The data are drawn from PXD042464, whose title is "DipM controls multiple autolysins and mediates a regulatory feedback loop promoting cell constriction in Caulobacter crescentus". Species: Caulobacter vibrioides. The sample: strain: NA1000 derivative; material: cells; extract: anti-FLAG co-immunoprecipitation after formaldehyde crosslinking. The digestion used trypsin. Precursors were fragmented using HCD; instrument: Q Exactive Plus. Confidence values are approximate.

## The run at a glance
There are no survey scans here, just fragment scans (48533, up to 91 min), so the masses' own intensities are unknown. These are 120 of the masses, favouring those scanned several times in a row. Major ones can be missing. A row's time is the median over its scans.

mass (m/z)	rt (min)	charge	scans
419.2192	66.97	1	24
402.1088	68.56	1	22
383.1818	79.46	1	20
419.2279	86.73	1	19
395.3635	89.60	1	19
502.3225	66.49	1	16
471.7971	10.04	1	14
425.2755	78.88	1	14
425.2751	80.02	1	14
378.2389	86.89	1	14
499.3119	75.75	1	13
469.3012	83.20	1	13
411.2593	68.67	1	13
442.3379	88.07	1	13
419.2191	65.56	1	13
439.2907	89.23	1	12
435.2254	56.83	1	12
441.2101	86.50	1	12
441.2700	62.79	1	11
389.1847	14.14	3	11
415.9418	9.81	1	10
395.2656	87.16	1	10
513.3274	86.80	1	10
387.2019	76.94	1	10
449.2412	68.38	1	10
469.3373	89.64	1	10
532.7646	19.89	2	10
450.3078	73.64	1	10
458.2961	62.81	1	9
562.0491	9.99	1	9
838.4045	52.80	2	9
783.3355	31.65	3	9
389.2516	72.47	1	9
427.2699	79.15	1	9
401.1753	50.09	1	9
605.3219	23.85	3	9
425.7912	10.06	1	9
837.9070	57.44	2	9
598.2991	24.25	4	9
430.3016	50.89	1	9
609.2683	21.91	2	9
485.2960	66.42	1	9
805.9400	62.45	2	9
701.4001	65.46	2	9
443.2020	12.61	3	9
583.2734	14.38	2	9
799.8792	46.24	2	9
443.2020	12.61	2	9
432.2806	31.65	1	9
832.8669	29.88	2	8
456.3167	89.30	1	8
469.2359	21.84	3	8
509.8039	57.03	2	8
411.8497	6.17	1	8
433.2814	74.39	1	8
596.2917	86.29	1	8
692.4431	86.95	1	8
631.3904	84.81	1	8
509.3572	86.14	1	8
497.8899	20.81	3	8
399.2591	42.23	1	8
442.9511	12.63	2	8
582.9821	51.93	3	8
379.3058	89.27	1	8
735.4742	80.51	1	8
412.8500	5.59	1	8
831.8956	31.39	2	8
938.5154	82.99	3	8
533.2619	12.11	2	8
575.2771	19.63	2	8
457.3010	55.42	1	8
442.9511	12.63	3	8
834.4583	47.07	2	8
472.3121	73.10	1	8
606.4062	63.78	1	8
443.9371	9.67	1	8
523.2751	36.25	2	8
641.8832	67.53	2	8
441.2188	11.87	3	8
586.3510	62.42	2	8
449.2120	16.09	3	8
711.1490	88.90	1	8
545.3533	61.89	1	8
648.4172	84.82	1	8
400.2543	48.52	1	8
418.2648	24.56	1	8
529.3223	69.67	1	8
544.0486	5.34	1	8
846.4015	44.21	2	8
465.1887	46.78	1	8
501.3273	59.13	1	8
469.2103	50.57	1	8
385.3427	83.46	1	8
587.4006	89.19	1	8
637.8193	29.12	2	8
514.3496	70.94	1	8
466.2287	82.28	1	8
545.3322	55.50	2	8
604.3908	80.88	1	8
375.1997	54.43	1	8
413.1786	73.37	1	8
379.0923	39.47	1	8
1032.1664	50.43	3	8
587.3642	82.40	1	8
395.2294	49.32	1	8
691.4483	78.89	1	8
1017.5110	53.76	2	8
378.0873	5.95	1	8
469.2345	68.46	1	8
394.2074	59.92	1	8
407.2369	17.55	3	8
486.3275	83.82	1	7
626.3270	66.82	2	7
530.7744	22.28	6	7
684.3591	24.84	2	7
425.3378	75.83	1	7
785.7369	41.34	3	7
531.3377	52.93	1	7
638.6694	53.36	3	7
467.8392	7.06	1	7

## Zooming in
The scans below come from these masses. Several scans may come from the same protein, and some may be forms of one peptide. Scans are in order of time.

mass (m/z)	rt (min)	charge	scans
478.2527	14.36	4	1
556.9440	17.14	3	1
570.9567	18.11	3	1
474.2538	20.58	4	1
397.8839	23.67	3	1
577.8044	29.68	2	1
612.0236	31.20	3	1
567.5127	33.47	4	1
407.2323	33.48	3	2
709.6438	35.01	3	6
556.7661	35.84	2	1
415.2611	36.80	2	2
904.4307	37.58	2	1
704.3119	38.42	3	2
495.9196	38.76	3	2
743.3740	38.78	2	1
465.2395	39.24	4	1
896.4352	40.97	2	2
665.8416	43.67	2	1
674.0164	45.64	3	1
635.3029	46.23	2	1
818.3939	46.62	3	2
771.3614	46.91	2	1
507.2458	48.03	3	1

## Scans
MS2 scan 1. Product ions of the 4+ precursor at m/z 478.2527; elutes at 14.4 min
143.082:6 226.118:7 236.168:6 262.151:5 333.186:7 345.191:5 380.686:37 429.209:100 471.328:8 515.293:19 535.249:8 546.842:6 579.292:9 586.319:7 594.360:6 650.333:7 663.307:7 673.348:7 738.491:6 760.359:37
Peptide call: IKAAQYVAAHPGEVC(+57.02)PAK
Confidence: low
From: Alkyl hydroperoxide reductase C (CCNA_03012, A0A0H3CDP2), if the peptide is right
Annotation:
760.359: y7
380.686: y7++
429.209: y8++
143.082: internal-AA

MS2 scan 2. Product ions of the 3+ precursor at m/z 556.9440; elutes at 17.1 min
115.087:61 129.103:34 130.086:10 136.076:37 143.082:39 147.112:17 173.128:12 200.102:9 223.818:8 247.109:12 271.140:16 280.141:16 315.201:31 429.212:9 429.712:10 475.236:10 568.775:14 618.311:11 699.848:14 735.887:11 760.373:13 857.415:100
Peptide call: AAQYVAAHPGEVC(+57.02)PAK
Confidence: high
From: Alkyl hydroperoxide reductase C (CCNA_03012, A0A0H3CDP2)
Annotation:
147.112: y1
315.201: y3
475.236: y4
760.373: y7
857.415: y8
429.212: y8++
568.775: y11++
618.311: y12++
699.848: y13++
143.082: b2
271.140: b3
129.103: y1-H2O
130.086: y1-NH3
115.087: a2
200.102: internal-AQ
280.141: internal-AAH
136.076: immonium Y

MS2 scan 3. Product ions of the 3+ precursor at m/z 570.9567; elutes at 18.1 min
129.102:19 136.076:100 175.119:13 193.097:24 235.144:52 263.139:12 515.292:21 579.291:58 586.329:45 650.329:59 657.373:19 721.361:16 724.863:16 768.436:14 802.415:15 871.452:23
Peptide call: YVGRPASASTAAGLM(+15.99)SR
Confidence: fairly high
From: 2-oxoglutarate dehydrogenase E1 component (sucA, A0A0H3C4B5)
Annotation:
175.119: y1
579.291: y5
650.329: y6
721.361: y7
724.863: y15++
263.139: b2
802.415: b8
515.292: y5-CH4SO
586.329: y6-CH4SO
871.452: b9-H2O
235.144: a2
136.076: immonium Y

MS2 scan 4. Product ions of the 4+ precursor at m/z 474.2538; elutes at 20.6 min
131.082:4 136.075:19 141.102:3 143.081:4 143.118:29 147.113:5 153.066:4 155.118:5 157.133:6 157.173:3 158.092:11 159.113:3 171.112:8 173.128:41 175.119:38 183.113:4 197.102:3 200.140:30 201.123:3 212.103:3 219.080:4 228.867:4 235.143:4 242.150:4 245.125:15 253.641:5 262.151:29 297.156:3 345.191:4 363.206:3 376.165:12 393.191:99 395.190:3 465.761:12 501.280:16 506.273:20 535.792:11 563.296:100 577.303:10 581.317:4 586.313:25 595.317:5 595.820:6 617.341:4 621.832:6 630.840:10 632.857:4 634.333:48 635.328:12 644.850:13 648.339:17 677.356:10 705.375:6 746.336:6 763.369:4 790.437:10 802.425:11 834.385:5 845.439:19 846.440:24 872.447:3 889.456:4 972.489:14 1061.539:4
Peptide call: AKYVGRPASASTAAGLMSR
Confidence: high
From: 2-oxoglutarate dehydrogenase E1 component (sucA, A0A0H3C4B5)
Annotation:
175.119: y1
262.151: y2
393.191: y3
197.102: y3++
506.273: y4
253.641: y4++
563.296: y5
634.333: y6
705.375: y7
200.140: b2
363.206: b3
465.761: b9++
501.280: b10++
595.317: b12++
630.840: b13++
158.092: y1-NH3
245.125: y2-NH3
376.165: y3-NH3
183.113: b2-NH3
345.191: b3-H2O
535.792: b11-H2O++
586.313: b12-H2O++
621.832: b13-H2O++
143.081: internal-AA
143.118: internal-GL-CO
171.112: internal-GL
219.080: internal-MS
242.150: internal-AGL
136.075: immonium Y
595.820: b12++ 13C

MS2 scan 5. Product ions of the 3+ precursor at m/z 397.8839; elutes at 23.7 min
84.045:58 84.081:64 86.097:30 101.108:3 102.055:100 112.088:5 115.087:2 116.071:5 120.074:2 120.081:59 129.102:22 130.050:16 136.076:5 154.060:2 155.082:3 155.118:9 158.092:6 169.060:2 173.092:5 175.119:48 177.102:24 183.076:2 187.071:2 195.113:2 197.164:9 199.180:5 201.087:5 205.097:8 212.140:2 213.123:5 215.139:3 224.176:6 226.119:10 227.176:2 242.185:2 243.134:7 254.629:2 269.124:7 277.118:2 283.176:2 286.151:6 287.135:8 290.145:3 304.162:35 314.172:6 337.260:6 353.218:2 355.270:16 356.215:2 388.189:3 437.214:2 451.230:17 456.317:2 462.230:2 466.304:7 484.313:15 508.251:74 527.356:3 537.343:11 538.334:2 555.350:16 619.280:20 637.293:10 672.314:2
Peptide call: KLIEAEGFER
Confidence: high
From: 2-oxoglutarate dehydrogenase E1 component (sucA, A0A0H3C4B5)
Annotation:
175.119: y1
304.162: y2
451.230: y3
226.119: y3++
508.251: y4
254.629: y4++
637.293: y5
242.185: b2
355.270: b3
484.313: b4
555.350: b5
158.092: y1-NH3
286.151: y2-H2O
287.135: y2-NH3
619.280: y5-H2O
224.176: b2-H2O
337.260: b3-H2O
466.304: b4-H2O
537.343: b5-H2O
101.108: a1
456.317: a4
527.356: a5
169.060: internal-EG-H2O
173.092: internal-EA-CO
177.102: internal-GF-CO
183.076: internal-EA-H2O
187.071: internal-EG
199.180: internal-LI-CO
201.087: internal-EA
205.097: internal-GF
215.139: internal-IE-CO
227.176: internal-LI
243.134: internal-IE
277.118: internal-FE
314.172: internal-IEA
84.045: immonium E-H2O
84.081: immonium K-NH3
86.097: immonium L/I
102.055: immonium E
112.088: immonium R-NH3
120.081: immonium F

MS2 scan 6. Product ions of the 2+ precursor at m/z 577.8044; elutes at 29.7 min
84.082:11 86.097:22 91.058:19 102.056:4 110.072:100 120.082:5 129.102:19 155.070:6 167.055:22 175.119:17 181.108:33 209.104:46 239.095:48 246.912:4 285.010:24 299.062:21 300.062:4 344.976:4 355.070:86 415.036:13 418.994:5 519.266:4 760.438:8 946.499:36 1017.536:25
Peptide call: HAGELEVIMR
Confidence: fairly high
From: Phospho-2-dehydro-3-deoxyheptonate aldolase (CCNA_01463, A0A0H3C6M7)
Annotation:
175.119: y1
760.438: y6
946.499: y8
1017.536: y9
209.104: b2
181.108: a2
86.097: immonium L/I
102.056: immonium E
110.072: immonium H

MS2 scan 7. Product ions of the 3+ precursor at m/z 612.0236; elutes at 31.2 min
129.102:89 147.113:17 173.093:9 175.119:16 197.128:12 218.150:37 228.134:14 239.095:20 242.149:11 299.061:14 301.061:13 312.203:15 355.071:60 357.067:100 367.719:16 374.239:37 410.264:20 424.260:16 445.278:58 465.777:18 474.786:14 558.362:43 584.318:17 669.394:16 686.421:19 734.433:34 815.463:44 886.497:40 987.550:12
Peptide call: LKLHGGQLTAEQIAGVAK
Confidence: high
From: PadR-family transcriptional regulator (CCNA_03805, A0A0H3CG28)
Annotation:
147.113: y1
218.150: y2
374.239: y4
445.278: y5
558.362: y6
686.421: y7
815.463: y8
886.497: y9
987.550: y10
734.433: b7
367.719: b7++
424.260: b8++
474.786: b9++
129.102: y1-H2O
669.394: y7-NH3
465.777: b9-H2O++
173.093: internal-TA
228.134: internal-AGV
242.149: internal-QL

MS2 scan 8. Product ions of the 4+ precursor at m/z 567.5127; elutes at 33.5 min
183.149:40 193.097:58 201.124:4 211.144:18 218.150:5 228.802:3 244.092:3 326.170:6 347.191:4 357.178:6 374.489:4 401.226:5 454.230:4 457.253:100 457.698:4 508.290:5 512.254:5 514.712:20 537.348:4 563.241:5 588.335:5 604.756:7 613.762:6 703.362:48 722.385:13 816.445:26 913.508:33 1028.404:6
Peptide call: RFGHNEGDDPTMTSPLMYAK
Confidence: fairly high
From: 2-oxoglutarate dehydrogenase E1 component (sucA, A0A0H3C4B5)
Annotation:
218.150: y2
512.254: y4
722.385: y6
514.712: b9++
563.241: b10++
613.762: b11++
201.124: y2-NH3
604.756: b11-H2O++

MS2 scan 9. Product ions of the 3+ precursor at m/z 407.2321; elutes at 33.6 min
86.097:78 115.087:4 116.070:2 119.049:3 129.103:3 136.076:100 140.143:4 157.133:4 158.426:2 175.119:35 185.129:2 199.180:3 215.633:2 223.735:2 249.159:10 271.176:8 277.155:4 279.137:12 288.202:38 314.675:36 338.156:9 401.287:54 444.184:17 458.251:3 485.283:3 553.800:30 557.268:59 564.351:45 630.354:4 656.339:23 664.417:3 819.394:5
Peptide call: LGRDDVYLLR
Confidence: high
From: 2-oxoglutarate dehydrogenase E1 component (sucA, A0A0H3C4B5)
Annotation:
175.119: y1
288.202: y2
401.287: y3
564.351: y4
553.800: y9++
557.268: b5
279.137: b5++
656.339: b6
819.394: b7
271.176: y2-NH3
249.159: internal-YL-CO
277.155: internal-YL
444.184: internal-GRDD
86.097: immonium L/I
136.076: immonium Y

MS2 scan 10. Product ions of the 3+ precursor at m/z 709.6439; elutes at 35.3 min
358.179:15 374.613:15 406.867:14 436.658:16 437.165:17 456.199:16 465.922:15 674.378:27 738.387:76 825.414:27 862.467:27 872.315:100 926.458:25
Peptide call: FGHNEGDDPTMTSPLM(+15.99)YAK
Confidence: fairly high
From: 2-oxoglutarate dehydrogenase E1 component (sucA, A0A0H3C4B5)
Annotation:
738.387: y6
825.414: y7
926.458: y8
456.199: b4
872.315: b8
436.658: b8++
862.467: y8-CH4SO
358.179: internal-PLM(+15.99)

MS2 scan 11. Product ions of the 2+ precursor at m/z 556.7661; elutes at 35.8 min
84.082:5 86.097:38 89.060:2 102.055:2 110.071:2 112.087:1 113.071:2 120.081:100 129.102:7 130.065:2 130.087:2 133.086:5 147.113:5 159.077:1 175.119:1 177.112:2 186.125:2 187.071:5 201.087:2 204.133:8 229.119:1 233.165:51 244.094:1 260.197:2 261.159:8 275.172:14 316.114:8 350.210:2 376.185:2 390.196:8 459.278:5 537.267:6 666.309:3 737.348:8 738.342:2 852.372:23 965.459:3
Peptide call: FLDAEFDAGK
Confidence: high
From: 2-oxoglutarate dehydrogenase E1 component (sucA, A0A0H3C4B5)
Annotation:
147.113: y1
204.133: y2
275.172: y3
390.196: y4
537.267: y5
666.309: y6
737.348: y7
852.372: y8
965.459: y9
261.159: b2
376.185: b3
129.102: y1-H2O
130.087: y1-NH3
186.125: y2-H2O
233.165: a2
159.077: internal-DA-CO
187.071: internal-DA
201.087: internal-AE
229.119: internal-LD
244.094: internal-DAG
316.114: internal-DAE
84.082: immonium K-NH3
86.097: immonium L/I
102.055: immonium E
120.081: immonium F

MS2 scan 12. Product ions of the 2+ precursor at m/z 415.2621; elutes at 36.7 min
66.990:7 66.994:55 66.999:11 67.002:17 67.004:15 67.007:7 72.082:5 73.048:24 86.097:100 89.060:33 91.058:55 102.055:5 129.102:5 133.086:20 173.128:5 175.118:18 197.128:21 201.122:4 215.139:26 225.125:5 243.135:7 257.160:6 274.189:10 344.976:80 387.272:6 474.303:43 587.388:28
Peptide call: EILSIVR
Confidence: high
From: 2-oxoglutarate dehydrogenase E1 component (sucA, A0A0H3C4B5)
Annotation:
175.118: y1
274.189: y2
387.272: y3
474.303: y4
587.388: y5
243.135: b2
257.160: y2-NH3
225.125: b2-H2O
102.055: a1
215.139: a2
173.128: internal-LS-CO
201.122: internal-LS
72.082: immonium V
86.097: immonium L/I

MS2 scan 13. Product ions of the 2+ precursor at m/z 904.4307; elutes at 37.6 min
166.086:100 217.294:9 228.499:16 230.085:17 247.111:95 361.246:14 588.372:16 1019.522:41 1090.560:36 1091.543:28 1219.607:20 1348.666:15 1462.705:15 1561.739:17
Peptide call: VM(+15.99)VDGAEAGC(+57.02)DVGGITLK
Confidence: fairly high
From: 2-oxoglutarate dehydrogenase E1 component (sucA, A0A0H3C4B5)
Annotation:
361.246: y3
588.372: y6
1019.522: y10
1090.560: y11
1219.607: y12
1462.705: y15
1561.739: y16
247.111: b2

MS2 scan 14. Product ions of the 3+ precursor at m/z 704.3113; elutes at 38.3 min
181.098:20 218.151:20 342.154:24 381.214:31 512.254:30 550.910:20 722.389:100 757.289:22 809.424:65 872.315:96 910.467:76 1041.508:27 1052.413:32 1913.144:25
Relative to scan 10, this peptide measures about 16.00 Da lighter. Shared peaks include scan 10's b8. Shifted by that mass: that scan's y6 to 722.389, y7 to 809.424, y8 to 910.467.
Peptide call: FGHNEGDDPTMTSPLMYAK
Confidence: high
From: 2-oxoglutarate dehydrogenase E1 component (sucA, A0A0H3C4B5)
Annotation:
218.151: y2
381.214: y3
512.254: y4
722.389: y6
809.424: y7
910.467: y8
1041.508: y9
342.154: b3
757.289: b7
872.315: b8
1052.413: b10-H2O

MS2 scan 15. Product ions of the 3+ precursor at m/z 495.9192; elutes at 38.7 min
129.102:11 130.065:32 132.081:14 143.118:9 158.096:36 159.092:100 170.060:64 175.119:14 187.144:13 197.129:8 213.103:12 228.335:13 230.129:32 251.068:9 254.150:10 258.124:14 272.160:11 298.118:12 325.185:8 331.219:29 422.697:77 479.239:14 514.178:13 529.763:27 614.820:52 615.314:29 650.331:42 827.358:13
Peptide call: WAGLTLPGDEDRR
Confidence: high
From: 2-oxoglutarate dehydrogenase E1 component (sucA, A0A0H3C4B5)
Annotation:
175.119: y1
331.219: y2
422.697: y7++
479.239: y8++
529.763: y9++
614.820: y11++
650.331: y12++
258.124: b2
827.358: y7-NH3
230.129: a2
254.150: internal-GLT-H2O
272.160: internal-GLT
514.178: internal-PGDED
159.092: immonium W

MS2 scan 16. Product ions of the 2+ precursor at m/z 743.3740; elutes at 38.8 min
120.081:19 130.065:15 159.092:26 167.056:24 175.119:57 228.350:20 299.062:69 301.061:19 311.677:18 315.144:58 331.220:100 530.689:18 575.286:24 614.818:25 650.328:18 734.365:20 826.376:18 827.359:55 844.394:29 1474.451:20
The same neutral mass as scan 15, at another charge and at about the same time. Shared peaks include scan 15's y1, y2, y11++ and y12++.
Peptide call: WAGLTLPGDEDRR
Confidence: high
From: 2-oxoglutarate dehydrogenase E1 component (sucA, A0A0H3C4B5)
Annotation:
175.119: y1
331.220: y2
575.286: y4
844.394: y7
614.818: y11++
650.328: y12++
315.144: b3
826.376: y7-H2O
827.359: y7-NH3
734.365: p-H2O++
159.092: immonium W

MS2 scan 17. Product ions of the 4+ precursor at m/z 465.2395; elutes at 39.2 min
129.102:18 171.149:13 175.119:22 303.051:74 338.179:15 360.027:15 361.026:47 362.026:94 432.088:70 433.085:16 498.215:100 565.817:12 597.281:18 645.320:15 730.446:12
Peptide call: QKFGKDVVIDMVC(+57.02)YR
Confidence: fairly high
From: 2-oxoglutarate dehydrogenase E1 component (sucA, A0A0H3C4B5)
Annotation:
175.119: y1
338.179: y2
498.215: y3
597.281: y4
565.817: b10++

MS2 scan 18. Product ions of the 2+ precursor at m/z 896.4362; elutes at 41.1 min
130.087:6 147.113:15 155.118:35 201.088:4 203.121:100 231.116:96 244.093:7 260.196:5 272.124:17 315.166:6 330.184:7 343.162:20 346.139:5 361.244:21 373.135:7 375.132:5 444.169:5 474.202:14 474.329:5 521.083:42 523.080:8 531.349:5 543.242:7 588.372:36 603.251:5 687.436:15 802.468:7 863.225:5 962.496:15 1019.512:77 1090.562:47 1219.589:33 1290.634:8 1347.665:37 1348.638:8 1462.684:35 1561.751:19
Compared with scan 13, the neutral mass is about 15.99 Da lighter. The peaks in common include scan 13's y3, y6, y10, y11, y12, y15 and y16. Moved by the same mass: that scan's b2 to 231.116.
Peptide call: VMVDGAEAGC(+57.02)DVGGITLK
Confidence: high
From: 2-oxoglutarate dehydrogenase E1 component (sucA, A0A0H3C4B5)
Annotation:
147.113: y1
260.196: y2
361.244: y3
474.329: y4
531.349: y5
588.372: y6
687.436: y7
802.468: y8
962.496: y9
1019.512: y10
1090.562: y11
1219.589: y12
1290.634: y13
1347.665: y14
1462.684: y15
1561.751: y16
231.116: b2
330.184: b3
130.087: y1-NH3
203.121: a2
201.088: internal-AE
244.093: internal-DGA
272.124: internal-VDG
343.162: internal-VDGA
373.135: internal-DGAE
375.132: internal-C(+57.02)DV

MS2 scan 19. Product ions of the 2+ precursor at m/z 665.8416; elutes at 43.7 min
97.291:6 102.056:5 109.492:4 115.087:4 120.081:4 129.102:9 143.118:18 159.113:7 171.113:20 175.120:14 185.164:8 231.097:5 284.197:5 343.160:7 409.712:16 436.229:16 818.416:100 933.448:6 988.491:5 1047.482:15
Peptide call: GLINDPGLDGGFR
Confidence: high
From: Phospho-2-dehydro-3-deoxyheptonate aldolase (CCNA_01463, A0A0H3C6M7)
Annotation:
175.120: y1
436.229: y4
818.416: y8
409.712: y8++
933.448: y9
1047.482: y10
171.113: b2
284.197: b3
143.118: a2
343.160: internal-IND
120.081: immonium F

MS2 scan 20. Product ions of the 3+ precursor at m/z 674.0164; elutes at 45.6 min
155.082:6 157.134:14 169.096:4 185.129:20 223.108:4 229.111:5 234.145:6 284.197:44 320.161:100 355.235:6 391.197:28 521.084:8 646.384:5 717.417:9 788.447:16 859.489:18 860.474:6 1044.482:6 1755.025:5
Peptide call: GGKTPNYDAASVAAAAEVLSK
Confidence: fairly high
From: Phospho-2-dehydro-3-deoxyheptonate aldolase (CCNA_01463, A0A0H3C6M7)
Annotation:
234.145: y2
646.384: y6
717.417: y7
788.447: y8
859.489: y9
1044.482: b11-H2O

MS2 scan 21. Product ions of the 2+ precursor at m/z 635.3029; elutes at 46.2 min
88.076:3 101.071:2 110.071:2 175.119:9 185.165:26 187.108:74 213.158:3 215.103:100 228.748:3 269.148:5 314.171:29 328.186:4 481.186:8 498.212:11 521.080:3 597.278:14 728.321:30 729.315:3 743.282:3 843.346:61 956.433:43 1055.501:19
Relative to scan 17, this peptide measures about 588.34 Da lighter. Shared peaks include that scan's y1, y3 and y4.
Peptide call: DVVIDMVC(+57.02)YR
Confidence: high
From: 2-oxoglutarate dehydrogenase E1 component (sucA, A0A0H3C4B5)
Annotation:
175.119: y1
498.212: y3
597.278: y4
728.321: y5
843.346: y6
956.433: y7
1055.501: y8
215.103: b2
314.171: b3
481.186: y3-NH3
187.108: a2
185.165: internal-VI-CO
213.158: internal-VI
328.186: internal-VID

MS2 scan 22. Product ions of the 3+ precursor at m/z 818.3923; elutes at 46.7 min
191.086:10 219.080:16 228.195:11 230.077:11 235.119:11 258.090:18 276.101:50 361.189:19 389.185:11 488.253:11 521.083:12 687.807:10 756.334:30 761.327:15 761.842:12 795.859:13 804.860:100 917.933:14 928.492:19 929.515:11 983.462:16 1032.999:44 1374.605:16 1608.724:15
Peptide call: MSGLVMLLPHGYEGQGPEHSSAR
Confidence: fairly high
From: 2-oxoglutarate dehydrogenase E1 component (sucA, A0A0H3C4B5)
Annotation:
1374.605: y13
687.807: y13++
756.334: y14++
1608.724: y15
804.860: y15++
983.462: y18++
1032.999: y19++
219.080: b2
276.101: b3
389.185: b4
488.253: b5
795.859: y15-H2O++
258.090: b3-H2O
191.086: a2
361.189: a4
235.119: internal-PH

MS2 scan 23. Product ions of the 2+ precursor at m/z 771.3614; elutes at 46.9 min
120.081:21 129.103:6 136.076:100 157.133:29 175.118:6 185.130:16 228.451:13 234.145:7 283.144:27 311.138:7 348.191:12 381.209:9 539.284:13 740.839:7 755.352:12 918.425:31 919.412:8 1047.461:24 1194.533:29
Peptide call: no peptide assigned

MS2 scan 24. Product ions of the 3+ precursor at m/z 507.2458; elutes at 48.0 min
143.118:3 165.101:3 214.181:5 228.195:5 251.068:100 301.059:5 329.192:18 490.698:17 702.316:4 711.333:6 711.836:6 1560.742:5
Peptide call: HPFGFHGHHHGPR
Confidence: low
From: PadR-family transcriptional regulator (CCNA_03805, A0A0H3CG28), if the peptide is right
Annotation:
329.192: y3
165.101: y3++

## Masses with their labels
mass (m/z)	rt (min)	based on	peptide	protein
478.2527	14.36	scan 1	IKAAQYVAAHPGEVC(+57.02)PAK (uncertain)	Alkyl hydroperoxide reductase C (A0A0H3CDP2), if the peptide is right
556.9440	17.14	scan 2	AAQYVAAHPGEVC(+57.02)PAK	Alkyl hydroperoxide reductase C (A0A0H3CDP2)
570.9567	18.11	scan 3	YVGRPASASTAAGLM(+15.99)SR	sucA
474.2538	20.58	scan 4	AKYVGRPASASTAAGLMSR	sucA
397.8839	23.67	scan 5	KLIEAEGFER	sucA
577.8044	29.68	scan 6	HAGELEVIMR	Phospho-2-dehydro-3-deoxyheptonate aldolase (A0A0H3C6M7)
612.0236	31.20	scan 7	LKLHGGQLTAEQIAGVAK	PadR-family transcriptional regulator (A0A0H3CG28)
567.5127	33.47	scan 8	RFGHNEGDDPTMTSPLMYAK	sucA
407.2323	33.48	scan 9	LGRDDVYLLR	sucA
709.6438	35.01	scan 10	FGHNEGDDPTMTSPLM(+15.99)YAK	sucA
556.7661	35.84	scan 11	FLDAEFDAGK	sucA
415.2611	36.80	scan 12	EILSIVR	sucA
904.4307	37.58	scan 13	VM(+15.99)VDGAEAGC(+57.02)DVGGITLK	sucA
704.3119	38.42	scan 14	FGHNEGDDPTMTSPLMYAK	sucA
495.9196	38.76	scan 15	WAGLTLPGDEDRR	sucA
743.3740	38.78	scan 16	WAGLTLPGDEDRR	sucA
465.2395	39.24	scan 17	QKFGKDVVIDMVC(+57.02)YR	sucA
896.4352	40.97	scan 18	VMVDGAEAGC(+57.02)DVGGITLK	sucA
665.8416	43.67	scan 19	GLINDPGLDGGFR	Phospho-2-dehydro-3-deoxyheptonate aldolase (A0A0H3C6M7)
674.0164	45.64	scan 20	GGKTPNYDAASVAAAAEVLSK	Phospho-2-dehydro-3-deoxyheptonate aldolase (A0A0H3C6M7)
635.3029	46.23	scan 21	DVVIDMVC(+57.02)YR	sucA
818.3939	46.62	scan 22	MSGLVMLLPHGYEGQGPEHSSAR	sucA
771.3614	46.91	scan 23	unassigned	-
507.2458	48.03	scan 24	HPFGFHGHHHGPR (uncertain)	PadR-family transcriptional regulator (A0A0H3CG28), if the peptide is right

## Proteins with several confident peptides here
- Scans 3, 4, 5, 8, 9, 10, 11, 12, 13, 14, 15, 16, 17, 18, 21 and 22: 13 peptides of 2-oxoglutarate dehydrogenase E1 component (sucA, A0A0H3C4B5). These scans cover residues 186-192, 239-248, 481-515, 551-560, 574-586, 753-775, 845-862, 888-897 and 955-973 of its 987 residues.
- Scans 6, 19 and 20: 3 peptides of Phospho-2-dehydro-3-deoxyheptonate aldolase (CCNA_01463, A0A0H3C6M7). These scans cover residues 94-103, 117-129 and 246-266 of its 369 residues.